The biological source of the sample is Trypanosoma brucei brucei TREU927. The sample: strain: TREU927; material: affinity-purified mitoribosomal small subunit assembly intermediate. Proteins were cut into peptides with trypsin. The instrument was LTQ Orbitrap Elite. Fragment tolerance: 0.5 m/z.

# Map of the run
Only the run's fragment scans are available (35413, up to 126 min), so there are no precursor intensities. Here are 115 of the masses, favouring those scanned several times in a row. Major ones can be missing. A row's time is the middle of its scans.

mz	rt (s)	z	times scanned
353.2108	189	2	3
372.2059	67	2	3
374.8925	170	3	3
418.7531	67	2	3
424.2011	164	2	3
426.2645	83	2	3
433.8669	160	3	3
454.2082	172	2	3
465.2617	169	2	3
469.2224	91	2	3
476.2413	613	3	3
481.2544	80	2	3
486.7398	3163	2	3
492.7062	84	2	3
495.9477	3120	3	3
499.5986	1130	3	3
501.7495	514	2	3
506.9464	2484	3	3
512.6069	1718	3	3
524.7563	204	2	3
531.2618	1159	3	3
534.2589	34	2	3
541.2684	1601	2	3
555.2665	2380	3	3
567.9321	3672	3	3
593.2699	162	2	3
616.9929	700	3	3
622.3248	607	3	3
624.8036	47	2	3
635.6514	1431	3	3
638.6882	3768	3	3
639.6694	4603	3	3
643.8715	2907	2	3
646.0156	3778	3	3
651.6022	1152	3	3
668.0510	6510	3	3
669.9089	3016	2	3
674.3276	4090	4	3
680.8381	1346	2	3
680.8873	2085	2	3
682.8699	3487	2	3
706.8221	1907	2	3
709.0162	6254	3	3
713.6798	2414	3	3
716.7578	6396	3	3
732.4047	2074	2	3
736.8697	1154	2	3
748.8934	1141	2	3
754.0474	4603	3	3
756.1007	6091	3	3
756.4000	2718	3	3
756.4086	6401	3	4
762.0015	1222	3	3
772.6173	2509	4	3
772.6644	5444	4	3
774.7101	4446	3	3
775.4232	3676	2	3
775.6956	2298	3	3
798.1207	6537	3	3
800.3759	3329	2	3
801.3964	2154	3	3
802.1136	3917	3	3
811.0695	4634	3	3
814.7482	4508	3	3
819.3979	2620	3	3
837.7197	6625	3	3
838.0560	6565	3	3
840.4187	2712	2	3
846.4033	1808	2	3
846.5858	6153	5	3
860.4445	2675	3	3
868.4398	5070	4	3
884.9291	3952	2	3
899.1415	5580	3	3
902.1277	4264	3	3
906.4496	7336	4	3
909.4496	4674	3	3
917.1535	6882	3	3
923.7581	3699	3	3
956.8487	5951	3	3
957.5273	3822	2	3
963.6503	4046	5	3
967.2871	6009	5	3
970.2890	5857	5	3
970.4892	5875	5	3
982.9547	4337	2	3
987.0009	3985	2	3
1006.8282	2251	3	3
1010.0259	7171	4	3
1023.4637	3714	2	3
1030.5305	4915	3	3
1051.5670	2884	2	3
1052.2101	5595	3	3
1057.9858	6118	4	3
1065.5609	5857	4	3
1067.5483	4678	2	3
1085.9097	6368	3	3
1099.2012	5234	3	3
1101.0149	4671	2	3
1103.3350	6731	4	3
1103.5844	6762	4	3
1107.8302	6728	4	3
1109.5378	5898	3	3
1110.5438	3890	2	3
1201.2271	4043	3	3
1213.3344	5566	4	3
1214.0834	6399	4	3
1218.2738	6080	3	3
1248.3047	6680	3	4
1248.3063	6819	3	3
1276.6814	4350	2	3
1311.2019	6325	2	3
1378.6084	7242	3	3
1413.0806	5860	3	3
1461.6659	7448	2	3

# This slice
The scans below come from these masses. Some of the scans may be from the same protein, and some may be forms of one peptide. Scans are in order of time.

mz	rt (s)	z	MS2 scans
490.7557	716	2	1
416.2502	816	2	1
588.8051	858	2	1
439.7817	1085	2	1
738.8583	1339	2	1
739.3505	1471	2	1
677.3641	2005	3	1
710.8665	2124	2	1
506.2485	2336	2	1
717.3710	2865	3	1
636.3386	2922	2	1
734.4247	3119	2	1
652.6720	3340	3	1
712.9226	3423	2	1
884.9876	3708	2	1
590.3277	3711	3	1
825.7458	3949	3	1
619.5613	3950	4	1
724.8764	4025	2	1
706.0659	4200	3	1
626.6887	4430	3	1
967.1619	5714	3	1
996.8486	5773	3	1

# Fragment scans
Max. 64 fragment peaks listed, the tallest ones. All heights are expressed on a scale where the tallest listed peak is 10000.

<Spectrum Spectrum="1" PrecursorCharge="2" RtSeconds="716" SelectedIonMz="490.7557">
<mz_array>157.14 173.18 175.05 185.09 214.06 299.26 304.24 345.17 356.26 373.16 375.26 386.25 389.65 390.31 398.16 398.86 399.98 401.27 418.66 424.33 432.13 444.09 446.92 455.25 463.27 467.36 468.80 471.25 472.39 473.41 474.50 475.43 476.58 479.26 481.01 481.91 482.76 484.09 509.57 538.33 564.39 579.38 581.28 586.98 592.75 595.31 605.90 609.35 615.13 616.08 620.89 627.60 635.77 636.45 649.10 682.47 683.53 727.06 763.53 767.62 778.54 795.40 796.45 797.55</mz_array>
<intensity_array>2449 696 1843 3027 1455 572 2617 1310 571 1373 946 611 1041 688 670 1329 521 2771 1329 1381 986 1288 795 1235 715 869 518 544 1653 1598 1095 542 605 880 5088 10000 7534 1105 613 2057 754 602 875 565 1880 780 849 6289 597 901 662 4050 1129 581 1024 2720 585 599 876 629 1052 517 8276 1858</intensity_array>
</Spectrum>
Peak annotations:
| m/z | ion |
|---|---|
| 432.13 | y4 |
| 595.31 | y5 +Y |
| 682.47 | y6 +S |
| 796.45 | y7 +N |
| 398.86 | y7++ |
| 455.25 | y8++ +L |
| 185.09 | b2 +AL |
| 386.25 | b4 +NS |
| 763.53 | b7 +YDV |
| 157.14 | a2 |
| 481.91 | prec-H2O++ |
| 683.53 | y6 isotope |
| 797.55 | y7 isotope |
Top hit: ALNSYDVAK
Conf.: very high, 99%

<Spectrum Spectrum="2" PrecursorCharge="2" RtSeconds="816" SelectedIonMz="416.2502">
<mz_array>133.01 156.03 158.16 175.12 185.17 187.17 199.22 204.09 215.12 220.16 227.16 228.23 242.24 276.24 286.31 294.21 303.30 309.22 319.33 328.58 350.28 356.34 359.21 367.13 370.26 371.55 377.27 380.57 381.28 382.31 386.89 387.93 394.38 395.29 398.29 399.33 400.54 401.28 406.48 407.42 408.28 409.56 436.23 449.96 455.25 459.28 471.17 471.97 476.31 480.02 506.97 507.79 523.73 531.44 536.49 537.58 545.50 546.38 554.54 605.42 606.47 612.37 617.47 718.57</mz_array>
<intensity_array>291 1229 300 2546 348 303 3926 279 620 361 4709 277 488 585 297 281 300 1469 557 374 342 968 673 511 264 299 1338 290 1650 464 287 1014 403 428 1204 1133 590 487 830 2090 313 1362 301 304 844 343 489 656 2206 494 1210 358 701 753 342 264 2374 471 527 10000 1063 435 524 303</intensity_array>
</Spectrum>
Peak annotations:
| m/z | ion |
|---|---|
| 175.12 | y1 +R |
| 276.24 | y2 +T |
| 377.27 | y3 +T |
| 476.31 | y4 +V |
| 605.42 | y5 +E |
| 227.16 | b2 +LL |
| 356.34 | b3 +E |
| 455.25 | b4 +V |
| 158.16 | y1-NH3 |
| 359.21 | y3-H2O |
| 459.28 | y4-NH3 |
| 199.22 | a2 |
| 407.42 | prec-H2O++ |
| 606.47 | y5 isotope |
Top hit: LLEVTTR
Conf.: very high, 99%

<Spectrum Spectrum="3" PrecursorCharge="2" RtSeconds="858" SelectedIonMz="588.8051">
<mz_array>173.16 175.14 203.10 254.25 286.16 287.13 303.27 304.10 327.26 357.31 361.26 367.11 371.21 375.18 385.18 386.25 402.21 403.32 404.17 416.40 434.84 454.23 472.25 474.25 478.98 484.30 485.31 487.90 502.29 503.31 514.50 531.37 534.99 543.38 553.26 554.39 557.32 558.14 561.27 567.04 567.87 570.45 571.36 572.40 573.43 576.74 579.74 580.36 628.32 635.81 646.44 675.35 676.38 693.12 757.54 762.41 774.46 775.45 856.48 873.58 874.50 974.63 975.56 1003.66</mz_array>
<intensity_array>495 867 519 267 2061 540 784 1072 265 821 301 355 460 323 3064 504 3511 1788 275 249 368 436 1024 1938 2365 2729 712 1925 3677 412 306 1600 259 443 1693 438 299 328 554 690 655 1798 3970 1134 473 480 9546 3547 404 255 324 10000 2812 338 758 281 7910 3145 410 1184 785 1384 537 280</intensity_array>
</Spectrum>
Peak annotations:
| m/z | ion |
|---|---|
| 303.27 | y2 +QR |
| 402.21 | y3 +V |
| 531.37 | y4 +E |
| 675.35 | y6 +SG |
| 774.46 | y7 +V |
| 873.58 | y8 +V |
| 974.63 | y9 +T |
| 487.90 | y9++ |
| 203.10 | b2 +MA |
| 304.10 | b3 +T |
| 502.29 | b5 +VV |
| 646.44 | b7 +SG |
| 874.50 | b9 +EV |
| 478.98 | y9-H2O++ |
| 484.30 | b5-H2O |
| 628.32 | b7-H2O |
| 375.18 | a4 |
| 175.14 | y1 or a2 |
| 286.16 | b3-H2O or y2-NH3 |
| 571.36 | b6-H2O or y5-NH3 |
| 579.74 | prec-H2O++ |
| 485.31 | b5-H2O isotope |
| 503.31 | b5 isotope |
| 676.38 | y6 isotope |
| 975.56 | y9 isotope |
Top hit: MATVVSGEVQR
Conf.: very high, 99%

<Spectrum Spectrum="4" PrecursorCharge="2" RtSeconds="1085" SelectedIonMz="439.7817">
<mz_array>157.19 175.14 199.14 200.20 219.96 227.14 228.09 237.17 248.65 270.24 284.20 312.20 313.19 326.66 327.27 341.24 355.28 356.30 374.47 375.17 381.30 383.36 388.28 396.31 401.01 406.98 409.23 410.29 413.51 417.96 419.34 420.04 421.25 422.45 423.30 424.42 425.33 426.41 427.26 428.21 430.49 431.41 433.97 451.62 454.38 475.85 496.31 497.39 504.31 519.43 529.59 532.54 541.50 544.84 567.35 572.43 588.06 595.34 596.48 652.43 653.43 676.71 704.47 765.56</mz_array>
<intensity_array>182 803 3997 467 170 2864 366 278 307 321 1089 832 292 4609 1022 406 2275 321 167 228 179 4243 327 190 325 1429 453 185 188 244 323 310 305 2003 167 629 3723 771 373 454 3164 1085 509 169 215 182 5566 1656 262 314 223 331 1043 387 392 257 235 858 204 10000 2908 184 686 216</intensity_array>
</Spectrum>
Peak annotations:
| m/z | ion |
|---|---|
| 175.14 | y1 +R |
| 312.20 | y2 +H |
| 425.33 | y3 +L |
| 496.31 | y4 +A |
| 248.65 | y4++ |
| 595.34 | y5 +V |
| 652.43 | y6 +G |
| 326.66 | y6++ |
| 765.56 | y7 +L |
| 227.14 | b2 +LL |
| 284.20 | b3 +G |
| 454.38 | b5 +VA |
| 567.35 | b6 +L |
| 704.47 | b7 +H |
| 199.14 | a2 |
| 355.28 | a4 |
| 383.36 | b4 or y7++ |
| 430.49 | prec-H2O++ |
| 497.39 | y4 isotope |
| 596.48 | y5 isotope |
| 653.43 | y6 isotope |
Top hit: LLGVALHR
Conf.: very high, 99%

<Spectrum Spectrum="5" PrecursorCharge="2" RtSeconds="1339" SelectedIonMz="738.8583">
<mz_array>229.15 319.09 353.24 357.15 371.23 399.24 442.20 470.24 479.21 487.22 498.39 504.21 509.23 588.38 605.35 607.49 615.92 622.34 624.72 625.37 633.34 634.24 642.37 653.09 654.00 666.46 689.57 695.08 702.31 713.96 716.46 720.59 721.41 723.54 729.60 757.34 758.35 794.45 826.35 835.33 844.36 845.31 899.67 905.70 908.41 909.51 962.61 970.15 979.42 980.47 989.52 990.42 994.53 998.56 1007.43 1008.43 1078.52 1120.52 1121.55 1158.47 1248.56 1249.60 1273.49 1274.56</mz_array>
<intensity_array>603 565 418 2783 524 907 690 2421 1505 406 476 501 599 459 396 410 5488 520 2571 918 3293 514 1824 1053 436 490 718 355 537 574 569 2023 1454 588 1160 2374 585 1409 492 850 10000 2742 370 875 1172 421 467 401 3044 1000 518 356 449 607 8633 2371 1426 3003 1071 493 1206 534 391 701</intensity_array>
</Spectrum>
Peak annotations:
| m/z | ion |
|---|---|
| 509.23 | y4 |
| 622.34 | y5 +L |
| 794.45 | y7 +GD |
| 908.41 | y8 +N |
| 979.42 | y9 +A |
| 1078.52 | y10 +V |
| 689.57 | y13++ +GEI |
| 399.24 | b4 |
| 498.39 | b5 +V |
| 605.35 | y5-NH3 |
| 666.46 | b7-NH3 |
| 371.23 | a4 |
| 470.24 | a5 |
| 1274.56 | a13 |
| 909.51 | y8 isotope |
| 980.47 | y9 isotope |
Top hit: VGEIVANGDLC(+57.02)SSR
Conf.: high, 85%
Next best: something else [very low, 15%]

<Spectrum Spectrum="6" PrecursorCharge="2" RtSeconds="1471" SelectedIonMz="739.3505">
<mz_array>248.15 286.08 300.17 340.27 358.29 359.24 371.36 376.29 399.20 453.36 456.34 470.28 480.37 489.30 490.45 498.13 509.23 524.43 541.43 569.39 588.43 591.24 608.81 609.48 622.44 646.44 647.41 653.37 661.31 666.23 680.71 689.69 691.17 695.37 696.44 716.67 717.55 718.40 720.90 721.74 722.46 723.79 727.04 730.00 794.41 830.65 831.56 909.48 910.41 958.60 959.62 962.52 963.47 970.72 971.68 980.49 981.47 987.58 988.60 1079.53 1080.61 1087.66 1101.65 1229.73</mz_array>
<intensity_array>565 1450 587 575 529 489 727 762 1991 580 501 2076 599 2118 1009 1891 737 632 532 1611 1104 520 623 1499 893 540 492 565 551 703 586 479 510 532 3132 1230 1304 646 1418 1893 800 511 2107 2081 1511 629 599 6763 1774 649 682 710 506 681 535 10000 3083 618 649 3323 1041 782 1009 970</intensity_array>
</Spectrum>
Against scan 5, this peptide measures about 0.98 Da heavier. Recurring here: that scan's b4, y4, y5 and y7.
Peak annotations:
| m/z | ion |
|---|---|
| 509.23 | y4 |
| 622.44 | y5 +L |
| 794.41 | y7 +GD |
| 909.48 | y8 +N(+0.98) |
| 980.49 | y9 +A |
| 1079.53 | y10 +V |
| 661.31 | y12++ +EI |
| 286.08 | b3 +VGE |
| 399.20 | b4 +I |
| 569.39 | b6 +VA |
| 962.52 | y9-H2O |
| 480.37 | b5-H2O |
| 371.36 | a4 |
| 470.28 | a5 |
| 541.43 | a6 |
| 910.41 | y8 isotope |
| 981.47 | y9 isotope |
| 1080.61 | y10 isotope |
Top hit: VGEIVAN(+0.98)GDLC(+57.02)SSR
Conf.: very high, 99%

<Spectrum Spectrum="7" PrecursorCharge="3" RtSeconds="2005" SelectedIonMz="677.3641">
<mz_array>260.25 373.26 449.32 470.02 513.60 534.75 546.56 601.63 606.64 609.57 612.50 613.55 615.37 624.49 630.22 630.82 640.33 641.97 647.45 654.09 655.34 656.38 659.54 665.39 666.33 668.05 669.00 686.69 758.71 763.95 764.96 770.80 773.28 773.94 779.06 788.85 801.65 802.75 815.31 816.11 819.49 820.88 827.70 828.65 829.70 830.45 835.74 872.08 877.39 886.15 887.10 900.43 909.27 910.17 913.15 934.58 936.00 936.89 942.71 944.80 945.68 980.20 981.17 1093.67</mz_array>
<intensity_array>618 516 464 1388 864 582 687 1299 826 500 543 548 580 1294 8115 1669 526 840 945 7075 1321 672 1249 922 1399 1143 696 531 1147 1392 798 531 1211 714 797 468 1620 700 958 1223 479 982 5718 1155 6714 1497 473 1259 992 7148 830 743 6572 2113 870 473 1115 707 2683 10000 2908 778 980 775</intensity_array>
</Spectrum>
Peak annotations:
| m/z | ion |
|---|---|
| 260.25 | y2 +LK |
| 373.26 | y3 +I |
| 801.65 | y7 |
| 470.02 | y8++ +H |
| 513.60 | y9++ +S |
| 827.70 | y14++ |
| 909.27 | y15++ +Y |
| 944.80 | y16++ +A |
| 980.20 | y17++ +A |
| 654.09 | y17+++ |
| 647.45 | b6 |
| 615.37 | b11++ |
| 773.28 | b14++ +DSL |
| 829.70 | b15++ +L |
| 886.15 | b16++ +I |
| 942.71 | b17++ +L |
| 763.95 | b14-H2O++ |
| 630.22 | y16+++ or b6-NH3 |
| 802.75 | y7 isotope |
Top hit: AAAYNRPFNSHDSLLILK
Conf.: very high, 99%

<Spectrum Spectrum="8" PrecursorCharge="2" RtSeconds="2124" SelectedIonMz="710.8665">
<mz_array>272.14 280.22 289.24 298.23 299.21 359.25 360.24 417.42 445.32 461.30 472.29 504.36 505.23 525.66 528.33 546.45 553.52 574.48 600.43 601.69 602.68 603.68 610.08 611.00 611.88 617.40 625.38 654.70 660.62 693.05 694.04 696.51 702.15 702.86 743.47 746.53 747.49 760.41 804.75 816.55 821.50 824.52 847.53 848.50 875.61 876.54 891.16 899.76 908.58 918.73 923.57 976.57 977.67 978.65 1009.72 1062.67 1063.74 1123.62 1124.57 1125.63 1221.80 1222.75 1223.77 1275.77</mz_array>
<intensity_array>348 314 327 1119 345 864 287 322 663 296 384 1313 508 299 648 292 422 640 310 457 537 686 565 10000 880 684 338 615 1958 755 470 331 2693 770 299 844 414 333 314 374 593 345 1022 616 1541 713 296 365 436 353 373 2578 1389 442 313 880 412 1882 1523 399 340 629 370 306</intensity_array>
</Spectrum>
Peak annotations:
| m/z | ion |
|---|---|
| 289.24 | y3 +AAK |
| 504.36 | y5 +SQ |
| 617.40 | y6 +L |
| 746.53 | y7 +E |
| 875.61 | y8 +E |
| 976.57 | y9 +T |
| 1123.62 | y10 +F |
| 1222.75 | y11 +V |
| 660.62 | y12++ +P |
| 298.23 | b3 +TPV |
| 445.32 | b4 +F |
| 546.45 | b5 +T |
| 272.14 | y3-NH3 |
| 600.43 | y6-NH3 |
| 280.22 | b3-H2O |
| 528.33 | b5-H2O |
| 702.15 | prec-H2O++ |
| 505.23 | y5 isotope |
| 747.49 | y7 isotope |
| 876.54 | y8 isotope |
| 977.67 | y9 isotope |
| 1124.57 | y10 isotope |
| 1223.77 | y11 isotope |
Top hit: TPVFTEELSQAAK
Conf.: very high, 99%

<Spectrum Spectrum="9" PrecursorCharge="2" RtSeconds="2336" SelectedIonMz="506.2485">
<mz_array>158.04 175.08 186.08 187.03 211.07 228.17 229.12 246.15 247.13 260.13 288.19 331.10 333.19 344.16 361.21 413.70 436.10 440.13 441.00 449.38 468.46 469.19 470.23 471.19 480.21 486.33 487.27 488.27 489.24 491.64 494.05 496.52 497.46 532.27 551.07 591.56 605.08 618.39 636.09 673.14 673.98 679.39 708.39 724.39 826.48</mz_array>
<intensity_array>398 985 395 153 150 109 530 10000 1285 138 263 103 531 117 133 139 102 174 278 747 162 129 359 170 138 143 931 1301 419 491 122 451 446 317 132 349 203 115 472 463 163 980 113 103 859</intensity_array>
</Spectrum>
Peak annotations:
| m/z | ion |
|---|---|
| 175.08 | y1 +R |
| 288.19 | y2 +L |
| 532.27 | y4 +ED |
| 679.39 | y5 +F |
| 826.48 | y6 +F |
| 449.38 | y7++ +A |
| 186.08 | b2 +NA |
| 333.19 | b3 +F |
Top hit: NAFFEDLR
Conf.: very high, 99%

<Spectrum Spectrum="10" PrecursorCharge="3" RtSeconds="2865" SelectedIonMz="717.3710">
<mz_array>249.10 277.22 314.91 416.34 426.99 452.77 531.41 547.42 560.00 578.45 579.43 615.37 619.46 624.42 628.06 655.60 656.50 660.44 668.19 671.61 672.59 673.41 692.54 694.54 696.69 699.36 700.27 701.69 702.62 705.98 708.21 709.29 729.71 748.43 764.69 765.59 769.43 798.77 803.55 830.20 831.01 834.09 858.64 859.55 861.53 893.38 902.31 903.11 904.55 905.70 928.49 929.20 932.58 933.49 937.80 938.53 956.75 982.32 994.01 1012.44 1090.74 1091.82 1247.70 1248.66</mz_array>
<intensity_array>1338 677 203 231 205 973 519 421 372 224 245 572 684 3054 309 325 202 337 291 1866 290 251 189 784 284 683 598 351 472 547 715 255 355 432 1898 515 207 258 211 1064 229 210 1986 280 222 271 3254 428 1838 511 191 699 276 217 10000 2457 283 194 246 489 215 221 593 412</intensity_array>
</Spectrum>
Peak annotations:
| m/z | ion |
|---|---|
| 578.45 | y9++ |
| 628.06 | y10++ +V |
| 671.61 | y11++ +S |
| 764.69 | y13++ +SV |
| 830.20 | y14++ +M |
| 858.64 | y15++ +G |
| 902.31 | y16++ +S |
| 937.80 | y17++ +A |
| 994.01 | y18++ +L |
| 277.22 | b2 +YL |
| 249.10 | a2 |
Top hit: YLASGMSVSVPENLEELRR
Conf.: very high, 99%

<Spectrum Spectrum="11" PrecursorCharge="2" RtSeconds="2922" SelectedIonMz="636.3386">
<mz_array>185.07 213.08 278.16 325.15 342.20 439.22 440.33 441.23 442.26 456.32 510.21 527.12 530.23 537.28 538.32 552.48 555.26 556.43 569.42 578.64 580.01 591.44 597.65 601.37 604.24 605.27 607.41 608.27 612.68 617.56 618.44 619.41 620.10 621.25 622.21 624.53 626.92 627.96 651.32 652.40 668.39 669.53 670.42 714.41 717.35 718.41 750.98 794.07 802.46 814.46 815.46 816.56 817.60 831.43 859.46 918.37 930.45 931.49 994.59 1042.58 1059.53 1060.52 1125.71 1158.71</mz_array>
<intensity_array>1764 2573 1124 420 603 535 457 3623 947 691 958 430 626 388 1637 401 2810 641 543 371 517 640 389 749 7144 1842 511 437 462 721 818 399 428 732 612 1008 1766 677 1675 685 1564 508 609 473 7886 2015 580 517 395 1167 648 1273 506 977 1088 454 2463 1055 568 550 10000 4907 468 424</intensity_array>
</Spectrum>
Peak annotations:
| m/z | ion |
|---|---|
| 278.16 | y2 +MK |
| 441.23 | y3 +Y |
| 604.24 | y4 +Y |
| 717.35 | y5 +L |
| 816.56 | y6 +V |
| 930.45 | y7 +N |
| 1059.53 | y8 +E |
| 530.23 | y8++ |
| 1158.71 | y9 +V |
| 213.08 | b2 +LV |
| 342.20 | b3 +E |
| 456.32 | b4 +N |
| 555.26 | b5 +V |
| 668.39 | b6 +L |
| 831.43 | b7 +Y |
| 994.59 | b8 +Y |
| 439.22 | b4-NH3 |
| 537.28 | b5-H2O |
| 538.32 | b5-NH3 |
| 651.32 | b6-NH3 |
| 814.46 | b7-NH3 |
| 185.07 | a2 |
| 442.26 | y3 isotope |
| 556.43 | b5 isotope |
| 605.27 | y4 isotope |
| 652.40 | b6-NH3 isotope |
| 669.53 | b6 isotope |
| 718.41 | y5 isotope |
| 815.46 | b7-NH3 isotope |
| 817.60 | y6 isotope |
| 931.49 | y7 isotope |
| 1060.52 | y8 isotope |
Top hit: LVENVLYYMK
Conf.: very high, 99%

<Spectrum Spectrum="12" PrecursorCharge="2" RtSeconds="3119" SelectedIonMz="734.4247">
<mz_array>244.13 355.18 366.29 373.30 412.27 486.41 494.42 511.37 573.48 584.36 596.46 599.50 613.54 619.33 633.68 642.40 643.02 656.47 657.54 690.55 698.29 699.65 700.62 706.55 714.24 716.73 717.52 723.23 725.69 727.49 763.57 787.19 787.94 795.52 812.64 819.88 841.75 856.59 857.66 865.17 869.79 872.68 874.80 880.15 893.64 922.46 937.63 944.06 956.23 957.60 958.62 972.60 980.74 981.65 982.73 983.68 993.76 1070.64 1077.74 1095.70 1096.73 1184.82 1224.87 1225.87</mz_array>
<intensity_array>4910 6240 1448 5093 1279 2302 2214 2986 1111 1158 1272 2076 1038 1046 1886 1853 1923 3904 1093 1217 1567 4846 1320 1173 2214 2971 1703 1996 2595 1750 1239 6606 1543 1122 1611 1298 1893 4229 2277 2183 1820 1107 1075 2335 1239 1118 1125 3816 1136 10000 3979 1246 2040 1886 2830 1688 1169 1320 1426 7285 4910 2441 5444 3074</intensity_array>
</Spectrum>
Peak annotations:
| m/z | ion |
|---|---|
| 244.13 | y2 +PK |
| 373.30 | y3 +E |
| 486.41 | y4 +L |
| 599.50 | y5 +I |
| 656.47 | y6 +G |
| 727.49 | y7 +A |
| 856.59 | y8 +E |
| 957.60 | y9 +T |
| 1070.64 | y10 +L |
| 1184.82 | y11 +N |
| 642.40 | y12++ +V |
| 511.37 | b5 |
| 812.64 | b8 +TEA |
| 982.73 | b10 +GI |
| 1095.70 | b11 +L |
| 1224.87 | b12 +E |
| 494.42 | b5-NH3 |
| 795.52 | b8-NH3 |
| 1077.74 | b11-H2O |
| 725.69 | prec-H2O++ |
| 657.54 | y6 isotope |
| 857.66 | y8 isotope |
| 958.62 | y9 isotope |
| 983.68 | b10 isotope |
| 1096.73 | b11 isotope |
| 1225.87 | b12 isotope |
Top hit: ALVNLTEAGILEPK
Conf.: very high, 99%

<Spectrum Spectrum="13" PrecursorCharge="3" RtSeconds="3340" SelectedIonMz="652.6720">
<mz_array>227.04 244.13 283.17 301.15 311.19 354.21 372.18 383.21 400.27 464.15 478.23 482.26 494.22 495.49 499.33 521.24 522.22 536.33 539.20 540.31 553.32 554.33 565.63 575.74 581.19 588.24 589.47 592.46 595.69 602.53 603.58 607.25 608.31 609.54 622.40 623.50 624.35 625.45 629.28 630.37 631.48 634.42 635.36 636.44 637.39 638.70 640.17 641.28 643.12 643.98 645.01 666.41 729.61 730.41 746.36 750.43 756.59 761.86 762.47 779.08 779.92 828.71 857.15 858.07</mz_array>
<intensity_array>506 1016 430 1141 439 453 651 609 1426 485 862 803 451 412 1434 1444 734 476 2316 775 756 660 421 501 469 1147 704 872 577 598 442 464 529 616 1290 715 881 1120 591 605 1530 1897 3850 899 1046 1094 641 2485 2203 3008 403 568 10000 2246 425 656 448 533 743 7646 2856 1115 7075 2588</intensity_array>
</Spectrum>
Peak annotations:
| m/z | ion |
|---|---|
| 750.43 | y6 |
| 729.61 | y12++ |
| 779.08 | y13++ +V |
| 828.71 | y14++ +V |
| 857.15 | y15++ +G |
| 244.13 | b2 +DQ |
| 301.15 | b3 +G |
| 400.27 | b4 +V |
| 499.33 | b5 +V |
| 283.17 | b3-H2O |
| 482.26 | b5-NH3 |
Top hit: DQGVVPPRDEISMMLLR
Conf.: moderate, 80%
Next best: something else [very low, 20%]

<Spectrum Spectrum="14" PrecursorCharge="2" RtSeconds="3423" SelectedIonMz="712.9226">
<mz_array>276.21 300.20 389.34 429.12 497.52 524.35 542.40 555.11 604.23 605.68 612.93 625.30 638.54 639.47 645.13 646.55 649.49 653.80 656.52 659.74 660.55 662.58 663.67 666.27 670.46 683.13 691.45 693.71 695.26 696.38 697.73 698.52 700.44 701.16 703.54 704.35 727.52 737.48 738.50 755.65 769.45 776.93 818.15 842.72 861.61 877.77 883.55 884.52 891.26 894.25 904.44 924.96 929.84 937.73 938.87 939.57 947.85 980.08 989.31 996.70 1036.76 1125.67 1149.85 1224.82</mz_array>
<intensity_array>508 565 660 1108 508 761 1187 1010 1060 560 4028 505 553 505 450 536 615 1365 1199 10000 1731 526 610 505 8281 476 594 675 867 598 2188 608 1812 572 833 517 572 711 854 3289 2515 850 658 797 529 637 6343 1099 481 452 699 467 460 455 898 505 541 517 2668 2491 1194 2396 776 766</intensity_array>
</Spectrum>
Peak annotations:
| m/z | ion |
|---|---|
| 276.21 | y2 +EK |
| 389.34 | y3 +L |
| 670.46 | y6 +PAL |
| 769.45 | y7 +V |
| 883.55 | y8 +N |
| 996.70 | y9 +L |
| 1125.67 | y10 +E |
| 1224.82 | y11 +V |
| 612.93 | y11++ |
| 662.58 | y12++ +V |
| 300.20 | b3 +TVV |
| 429.12 | b4 +E |
| 542.40 | b5 +L |
| 656.52 | b6 +N |
| 755.65 | b7 +V |
| 1036.76 | b10 +PAL |
| 1149.85 | b11 +L |
| 524.35 | b5-H2O |
| 638.54 | b6-H2O |
| 737.48 | b7-H2O |
| 738.50 | b7-NH3 |
| 727.52 | a7 |
| 884.52 | y8 isotope |
Top hit: TVVELNVPALLEK
Conf.: very high, 99%

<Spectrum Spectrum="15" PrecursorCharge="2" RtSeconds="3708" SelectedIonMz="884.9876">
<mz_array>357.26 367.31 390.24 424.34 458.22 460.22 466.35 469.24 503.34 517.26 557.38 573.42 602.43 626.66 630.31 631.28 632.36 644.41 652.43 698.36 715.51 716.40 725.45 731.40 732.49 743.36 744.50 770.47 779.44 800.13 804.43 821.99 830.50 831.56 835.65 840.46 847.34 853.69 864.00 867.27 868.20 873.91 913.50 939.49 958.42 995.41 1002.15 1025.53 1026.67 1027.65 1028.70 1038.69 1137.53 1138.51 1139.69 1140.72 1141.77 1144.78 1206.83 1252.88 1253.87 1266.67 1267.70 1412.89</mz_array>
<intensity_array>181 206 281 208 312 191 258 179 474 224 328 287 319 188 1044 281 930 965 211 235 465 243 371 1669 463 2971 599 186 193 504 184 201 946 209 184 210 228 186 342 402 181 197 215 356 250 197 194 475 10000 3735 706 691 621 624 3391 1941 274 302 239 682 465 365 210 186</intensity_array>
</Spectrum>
Peak annotations:
| m/z | ion |
|---|---|
| 503.34 | y4 |
| 632.36 | y5 +E |
| 731.40 | y6 +V |
| 830.50 | y7 +V |
| 1026.67 | y9 +PV |
| 1139.69 | y10 +L |
| 1252.88 | y11 +I |
| 800.13 | y14++ +ADC(+57.02) |
| 517.26 | b5 |
| 630.31 | b6 +I |
| 743.36 | b7 +L |
| 840.46 | b8 +P |
| 939.49 | b9 +V |
| 1038.69 | b10 +V |
| 1137.53 | b11 +V |
| 1266.67 | b12 +E |
| 725.45 | b7-H2O |
| 602.43 | a6 |
| 715.51 | a7 |
| 631.28 | b6 isotope |
| 732.49 | y6 isotope |
| 744.50 | b7 isotope |
| 831.56 | y7 isotope |
| 1027.65 | y9 isotope |
| 1140.72 | y10 isotope |
| 1253.87 | y11 isotope |
| 1267.70 | b12 isotope |
Top hit: AVADC(+57.02)ILPVVVETVQR
Conf.: very high, 99%

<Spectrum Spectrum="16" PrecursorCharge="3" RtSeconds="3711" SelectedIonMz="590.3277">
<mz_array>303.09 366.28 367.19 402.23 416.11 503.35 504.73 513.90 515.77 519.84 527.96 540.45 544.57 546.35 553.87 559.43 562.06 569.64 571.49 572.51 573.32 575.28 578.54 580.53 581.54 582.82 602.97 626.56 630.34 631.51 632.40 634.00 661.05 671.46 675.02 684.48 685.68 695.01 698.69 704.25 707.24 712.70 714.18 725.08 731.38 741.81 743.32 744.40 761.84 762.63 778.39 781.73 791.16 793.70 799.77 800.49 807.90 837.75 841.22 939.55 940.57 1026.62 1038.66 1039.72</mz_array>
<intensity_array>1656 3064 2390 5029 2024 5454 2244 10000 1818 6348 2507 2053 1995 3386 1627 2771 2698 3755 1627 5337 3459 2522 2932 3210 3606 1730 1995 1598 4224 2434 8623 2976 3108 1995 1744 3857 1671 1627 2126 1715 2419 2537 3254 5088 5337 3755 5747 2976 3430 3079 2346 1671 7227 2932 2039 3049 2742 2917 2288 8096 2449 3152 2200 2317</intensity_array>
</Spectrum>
Same neutral mass as scan 15, in a different charge state and at about the same time. The peaks in common include scan 15's b6, b7, b9, b10, y4, y5, y6 and y9.
Peak annotations:
| m/z | ion |
|---|---|
| 303.09 | y2 +QR |
| 402.23 | y3 +V |
| 503.35 | y4 +T |
| 632.40 | y5 +E |
| 731.38 | y6 +V |
| 366.28 | y6++ |
| 1026.62 | y9 +PVV |
| 513.90 | y9++ |
| 707.24 | y12++ +C(+57.02)IL |
| 630.34 | b6 |
| 743.32 | b7 +L |
| 939.55 | b9 +PV |
| 1038.66 | b10 +V |
| 519.84 | b10++ |
| 569.64 | b11++ +V |
| 634.00 | b12++ +E |
| 684.48 | b13++ +T |
| 725.08 | b14-H2O++ |
| 744.40 | b7 isotope |
| 940.57 | b9 isotope |
Top hit: AVADC(+57.02)ILPVVVETVQR
Conf.: very high, 99%

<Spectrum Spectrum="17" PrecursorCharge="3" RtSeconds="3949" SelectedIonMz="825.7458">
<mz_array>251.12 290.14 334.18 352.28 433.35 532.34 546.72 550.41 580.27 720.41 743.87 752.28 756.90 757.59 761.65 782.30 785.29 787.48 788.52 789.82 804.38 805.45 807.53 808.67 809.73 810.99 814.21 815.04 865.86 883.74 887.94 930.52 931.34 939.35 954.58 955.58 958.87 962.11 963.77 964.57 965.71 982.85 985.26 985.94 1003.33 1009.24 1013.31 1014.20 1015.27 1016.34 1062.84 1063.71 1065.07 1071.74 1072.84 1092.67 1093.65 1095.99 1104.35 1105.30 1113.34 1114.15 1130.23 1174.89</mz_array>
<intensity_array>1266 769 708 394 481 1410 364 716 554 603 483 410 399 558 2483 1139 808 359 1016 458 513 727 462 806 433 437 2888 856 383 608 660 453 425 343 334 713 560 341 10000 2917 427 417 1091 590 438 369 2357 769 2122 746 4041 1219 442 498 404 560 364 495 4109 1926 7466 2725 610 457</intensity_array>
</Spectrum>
Peak annotations:
| m/z | ion |
|---|---|
| 580.27 | y5 |
| 955.58 | y8 +DFL |
| 1092.67 | y9 +H |
| 963.77 | y17++ |
| 1013.31 | y18++ +V |
| 1062.84 | y19++ +V |
| 1113.34 | y20++ +T |
| 788.52 | y21+++ +H |
| 251.12 | b2 +LH |
| 352.28 | b3 +T |
| 550.41 | b5 +VV |
| 1104.35 | y20-H2O++ |
| 782.30 | y21-H2O+++ |
| 433.35 | b4-H2O |
| 532.34 | b5-H2O |
| 1093.65 | y9 isotope |
Top hit: LHTVVPGGYAQFLHDFLSSC(+57.02)AR
Conf.: high, 90%

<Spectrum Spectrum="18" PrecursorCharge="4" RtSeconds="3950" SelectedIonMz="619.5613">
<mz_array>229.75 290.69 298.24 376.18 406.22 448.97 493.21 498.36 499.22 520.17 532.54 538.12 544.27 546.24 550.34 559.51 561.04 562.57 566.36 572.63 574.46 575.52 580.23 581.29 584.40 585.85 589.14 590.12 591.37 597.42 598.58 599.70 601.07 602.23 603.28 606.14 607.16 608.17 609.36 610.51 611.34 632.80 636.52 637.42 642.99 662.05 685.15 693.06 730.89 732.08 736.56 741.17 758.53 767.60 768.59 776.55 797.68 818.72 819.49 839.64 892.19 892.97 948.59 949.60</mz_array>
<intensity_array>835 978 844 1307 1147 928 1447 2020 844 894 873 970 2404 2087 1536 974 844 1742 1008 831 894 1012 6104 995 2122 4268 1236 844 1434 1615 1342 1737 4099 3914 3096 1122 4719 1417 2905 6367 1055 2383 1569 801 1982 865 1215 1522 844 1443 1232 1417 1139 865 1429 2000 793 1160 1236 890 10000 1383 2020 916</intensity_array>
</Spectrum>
Peak annotations:
| m/z | ion |
|---|---|
| 406.22 | y3 +C(+57.02)AR |
| 493.21 | y4 +S |
| 580.23 | y5 +S |
| 741.17 | y12++ |
| 776.55 | y13++ +A |
| 610.51 | y16+++ +GGY |
| 550.34 | b5 |
| 498.36 | b10++ |
| 562.57 | b11++ +Q |
| 818.72 | b15++ |
| 892.19 | b16++ +F |
| 948.59 | b17++ +L |
| 581.29 | y5 isotope |
Top hit: LHTVVPGGYAQFLHDFLSSC(+57.02)AR
Conf.: very high, 99%

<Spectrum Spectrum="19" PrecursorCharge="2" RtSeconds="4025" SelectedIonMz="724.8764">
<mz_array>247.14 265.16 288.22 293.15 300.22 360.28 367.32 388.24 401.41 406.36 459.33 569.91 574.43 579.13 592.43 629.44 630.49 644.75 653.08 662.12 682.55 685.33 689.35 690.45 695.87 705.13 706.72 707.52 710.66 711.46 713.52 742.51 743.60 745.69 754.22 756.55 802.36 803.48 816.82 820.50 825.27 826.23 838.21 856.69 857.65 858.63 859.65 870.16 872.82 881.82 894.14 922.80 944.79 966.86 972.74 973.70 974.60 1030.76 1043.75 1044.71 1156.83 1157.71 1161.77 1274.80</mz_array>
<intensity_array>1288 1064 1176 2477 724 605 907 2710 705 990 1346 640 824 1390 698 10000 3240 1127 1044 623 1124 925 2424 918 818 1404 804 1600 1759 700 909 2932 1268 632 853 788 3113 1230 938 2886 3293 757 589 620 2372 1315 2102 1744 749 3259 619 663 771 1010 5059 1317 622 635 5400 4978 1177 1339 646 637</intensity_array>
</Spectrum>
Peak annotations:
| m/z | ion |
|---|---|
| 288.22 | y2 +LR |
| 401.41 | y3 +L |
| 629.44 | y5 +PM |
| 742.51 | y6 +L |
| 857.65 | y7 +D |
| 972.74 | y8 +D |
| 1043.75 | y9 +A |
| 1156.83 | y10 +L |
| 579.13 | y10++ |
| 293.15 | b2 +EY |
| 406.36 | b3 +L |
| 592.43 | b5 +AD |
| 707.52 | b6 +D |
| 820.50 | b7 +L |
| 1161.77 | b10 +PML |
| 1274.80 | b11 +L |
| 569.91 | y10-H2O++ |
| 388.24 | b3-H2O |
| 459.33 | b4-H2O |
| 574.43 | b5-H2O |
| 689.35 | b6-H2O |
| 802.36 | b7-H2O |
| 1030.76 | b9-H2O |
| 265.16 | a2 |
| 630.49 | y5 isotope |
| 690.45 | b6-H2O isotope |
| 743.60 | y6 isotope |
| 803.48 | b7-H2O isotope |
| 858.63 | y7 isotope |
| 973.70 | y8 isotope |
Top hit: EYLADDLPMLLR
Conf.: very high, 99%

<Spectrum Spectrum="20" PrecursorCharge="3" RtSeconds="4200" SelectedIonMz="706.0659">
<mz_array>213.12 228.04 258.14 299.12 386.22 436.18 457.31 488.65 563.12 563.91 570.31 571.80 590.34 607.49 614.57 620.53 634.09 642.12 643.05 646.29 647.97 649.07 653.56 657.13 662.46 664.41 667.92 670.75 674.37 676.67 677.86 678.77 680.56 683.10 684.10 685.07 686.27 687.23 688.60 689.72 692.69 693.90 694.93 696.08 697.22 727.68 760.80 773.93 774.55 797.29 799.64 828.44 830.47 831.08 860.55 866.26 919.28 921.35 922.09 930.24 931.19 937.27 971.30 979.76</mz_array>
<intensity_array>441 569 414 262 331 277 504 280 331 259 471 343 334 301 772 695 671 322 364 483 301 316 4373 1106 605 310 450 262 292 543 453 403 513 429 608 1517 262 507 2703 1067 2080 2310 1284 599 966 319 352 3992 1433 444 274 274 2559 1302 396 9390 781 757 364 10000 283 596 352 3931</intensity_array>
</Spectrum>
Peak annotations:
| m/z | ion |
|---|---|
| 607.49 | y11++ |
| 657.13 | y12++ +V |
| 692.69 | y13++ +A |
| 773.93 | y14++ +Y |
| 830.47 | y15++ +L |
| 866.26 | y16++ +A |
| 930.24 | y17++ +Q |
| 979.76 | y18++ +V |
| 653.56 | y18+++ |
| 386.22 | b4 |
| 570.31 | b6 +AL |
Top hit: SAVQALYAVALWVPDGVTKK
Conf.: high, 90%

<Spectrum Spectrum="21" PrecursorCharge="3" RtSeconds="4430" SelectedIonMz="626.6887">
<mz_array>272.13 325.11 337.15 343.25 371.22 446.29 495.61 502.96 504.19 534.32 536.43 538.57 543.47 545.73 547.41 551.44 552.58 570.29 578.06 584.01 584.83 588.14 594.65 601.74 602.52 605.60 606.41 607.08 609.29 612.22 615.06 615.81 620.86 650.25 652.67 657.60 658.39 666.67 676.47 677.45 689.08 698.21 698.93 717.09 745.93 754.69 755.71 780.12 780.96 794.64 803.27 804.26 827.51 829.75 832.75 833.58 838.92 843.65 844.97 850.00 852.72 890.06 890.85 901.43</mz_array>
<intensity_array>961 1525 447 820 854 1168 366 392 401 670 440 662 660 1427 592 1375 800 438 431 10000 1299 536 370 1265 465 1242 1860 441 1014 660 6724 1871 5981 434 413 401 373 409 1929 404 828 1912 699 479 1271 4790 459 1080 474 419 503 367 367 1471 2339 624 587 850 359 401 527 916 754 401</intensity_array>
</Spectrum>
Peak annotations:
| m/z | ion |
|---|---|
| 446.29 | y4 |
| 547.41 | y5 +T |
| 676.47 | y6 +E |
| 605.60 | y11++ |
| 698.21 | y13++ +NA |
| 754.69 | y14++ +L |
| 832.75 | y16++ +GV |
| 890.06 | y17++ +D |
| 272.13 | b3 +VDG |
| 371.22 | b4 +V |
| 601.74 | b12++ |
| 717.09 | b14++ +ET |
| 689.08 | y13-H2O++ |
| 843.65 | b17-H2O++ |
| 343.25 | a4 |
| 620.86 | prec-H2O+++ |
| 677.45 | y6 isotope |
Top hit: VDGVLNAALHLVETGTLR
Conf.: very high, 99%

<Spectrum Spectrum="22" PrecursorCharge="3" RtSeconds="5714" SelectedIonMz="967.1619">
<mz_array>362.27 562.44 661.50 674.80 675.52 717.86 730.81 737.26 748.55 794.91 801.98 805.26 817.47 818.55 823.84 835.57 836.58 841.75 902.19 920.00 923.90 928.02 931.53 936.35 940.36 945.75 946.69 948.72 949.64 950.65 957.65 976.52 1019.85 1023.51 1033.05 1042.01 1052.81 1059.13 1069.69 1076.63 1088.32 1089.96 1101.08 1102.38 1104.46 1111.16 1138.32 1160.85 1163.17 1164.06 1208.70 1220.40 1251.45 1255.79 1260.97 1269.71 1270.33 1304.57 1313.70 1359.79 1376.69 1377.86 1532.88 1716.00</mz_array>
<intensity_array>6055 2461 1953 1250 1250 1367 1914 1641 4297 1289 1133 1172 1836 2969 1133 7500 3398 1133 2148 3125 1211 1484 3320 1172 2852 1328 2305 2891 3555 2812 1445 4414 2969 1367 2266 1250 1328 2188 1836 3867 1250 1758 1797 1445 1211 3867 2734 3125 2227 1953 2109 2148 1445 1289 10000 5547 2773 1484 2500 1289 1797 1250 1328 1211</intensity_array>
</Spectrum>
Peak annotations:
| m/z | ion |
|---|---|
| 362.27 | y3 +SQK |
| 562.44 | y5 +TV |
| 661.50 | y6 +V |
| 748.55 | y7 +S |
| 835.57 | y8 +S |
| 948.72 | y9 +L |
| 976.52 | b18++ |
| 1033.05 | b19++ +L |
| 1076.63 | b20++ +S |
| 1269.71 | b24++ |
| 817.47 | y8-H2O |
| 818.55 | y8-NH3 |
| 1111.16 | b21-H2O++ |
| 1160.85 | b22-H2O++ |
| 1260.97 | b24-H2O++ |
| 1220.40 | y23++ or b23++ |
| 836.58 | y8 isotope |
Top hit: VQ(+0.98)MTAADSAHMLYLISFALSSVTVSQK
Conf.: high, 90%

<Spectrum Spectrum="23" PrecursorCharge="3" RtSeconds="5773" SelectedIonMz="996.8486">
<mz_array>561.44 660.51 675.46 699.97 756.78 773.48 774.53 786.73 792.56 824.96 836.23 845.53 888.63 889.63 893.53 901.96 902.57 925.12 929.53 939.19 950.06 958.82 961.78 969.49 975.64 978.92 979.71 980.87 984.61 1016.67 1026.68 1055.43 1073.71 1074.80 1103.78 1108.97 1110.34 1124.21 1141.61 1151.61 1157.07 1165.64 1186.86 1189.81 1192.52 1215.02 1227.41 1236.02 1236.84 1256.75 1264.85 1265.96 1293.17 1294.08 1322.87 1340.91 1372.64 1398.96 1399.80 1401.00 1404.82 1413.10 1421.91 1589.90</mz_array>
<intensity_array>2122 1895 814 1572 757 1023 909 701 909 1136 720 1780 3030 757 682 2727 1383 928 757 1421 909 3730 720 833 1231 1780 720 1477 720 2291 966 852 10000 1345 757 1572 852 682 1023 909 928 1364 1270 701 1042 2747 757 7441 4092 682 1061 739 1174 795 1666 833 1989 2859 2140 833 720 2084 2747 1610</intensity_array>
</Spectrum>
Peak annotations:
| m/z | ion |
|---|---|
| 561.44 | y5 |
| 660.51 | y6 +V |
| 773.48 | y7 +L |
| 902.57 | y8 +E |
| 1016.67 | y9 +N |
| 1073.71 | y10 +G |
| 1186.86 | y11 +L |
| 824.96 | y15++ |
| 925.12 | y17++ +SL |
| 845.53 | b15++ |
| 901.96 | b16++ +L |
| 958.82 | b17++ +L |
| 1108.97 | b20++ +GNE |
| 1215.02 | b22++ +LV |
| 1322.87 | b24++ +TD |
| 1372.64 | b25++ +V |
| 1421.91 | b26++ +V |
Top hit: HGINVC(+57.02)C(+57.02)SLVSLGEYLLGNELVTDVVK
Conf.: high, 90%

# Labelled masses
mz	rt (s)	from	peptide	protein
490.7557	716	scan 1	ALNSYDVAK	Uncharacterized protein (Q383K7)
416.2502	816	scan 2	LLEVTTR	Uncharacterized protein (Q383K7)
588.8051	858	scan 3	MATVVSGEVQR	Uncharacterized protein (Q383K7)
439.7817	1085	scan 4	LLGVALHR	Uncharacterized protein (Q383K7)
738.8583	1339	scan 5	VGEIVANGDLC(+57.02)SSR	Uncharacterized protein (Q383K7)
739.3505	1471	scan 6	VGEIVAN(+0.98)GDLC(+57.02)SSR	Uncharacterized protein (Q383K7)
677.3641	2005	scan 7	AAAYNRPFNSHDSLLILK	Uncharacterized protein (Q383K7)
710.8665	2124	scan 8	TPVFTEELSQAAK	Uncharacterized protein (Q383K7)
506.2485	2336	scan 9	NAFFEDLR	Uncharacterized protein (Q383K7)
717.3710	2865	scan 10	YLASGMSVSVPENLEELRR	Uncharacterized protein (Q383K7)
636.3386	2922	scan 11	LVENVLYYMK	Uncharacterized protein (Q383K7)
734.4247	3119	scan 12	ALVNLTEAGILEPK	Uncharacterized protein (Q383K7)
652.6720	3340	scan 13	DQGVVPPRDEISMMLLR (uncertain)	Uncharacterized protein (Q383K7), if the peptide is right
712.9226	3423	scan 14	TVVELNVPALLEK	Uncharacterized protein (Q383K7)
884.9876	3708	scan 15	AVADC(+57.02)ILPVVVETVQR	Uncharacterized protein (Q383K7)
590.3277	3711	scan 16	AVADC(+57.02)ILPVVVETVQR	Uncharacterized protein (Q383K7)
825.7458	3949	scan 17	LHTVVPGGYAQFLHDFLSSC(+57.02)AR	Uncharacterized protein (Q383K7)
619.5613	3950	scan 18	LHTVVPGGYAQFLHDFLSSC(+57.02)AR	Uncharacterized protein (Q383K7)
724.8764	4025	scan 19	EYLADDLPMLLR	Uncharacterized protein (Q383K7)
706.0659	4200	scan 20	SAVQALYAVALWVPDGVTKK	Uncharacterized protein (Q383K7)
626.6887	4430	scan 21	VDGVLNAALHLVETGTLR	Uncharacterized protein (Q383K7)
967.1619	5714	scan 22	VQ(+0.98)MTAADSAHMLYLISFALSSVTVSQK	Uncharacterized protein (Q383K7)
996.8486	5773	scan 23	HGINVC(+57.02)C(+57.02)SLVSLGEYLLGNELVTDVVK	Uncharacterized protein (Q383K7)

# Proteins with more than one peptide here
- Scans 1, 2, 3, 4, 5, 6, 7, 8, 9, 10, 11, 12, 14, 15, 16, 17, 18, 19, 20, 21, 22 and 23: 19 peptides of Uncharacterized protein (Tb11.01.2490, Q383K7). These scans cover residues 14-31, 92-98, 177-194, 250-279, 293-300, 305-324, 446-458, 483-502, 538-563, 571-580, 591-636, 669-684 and 724-777 of its 918 residues. Scan 13 may belong here too.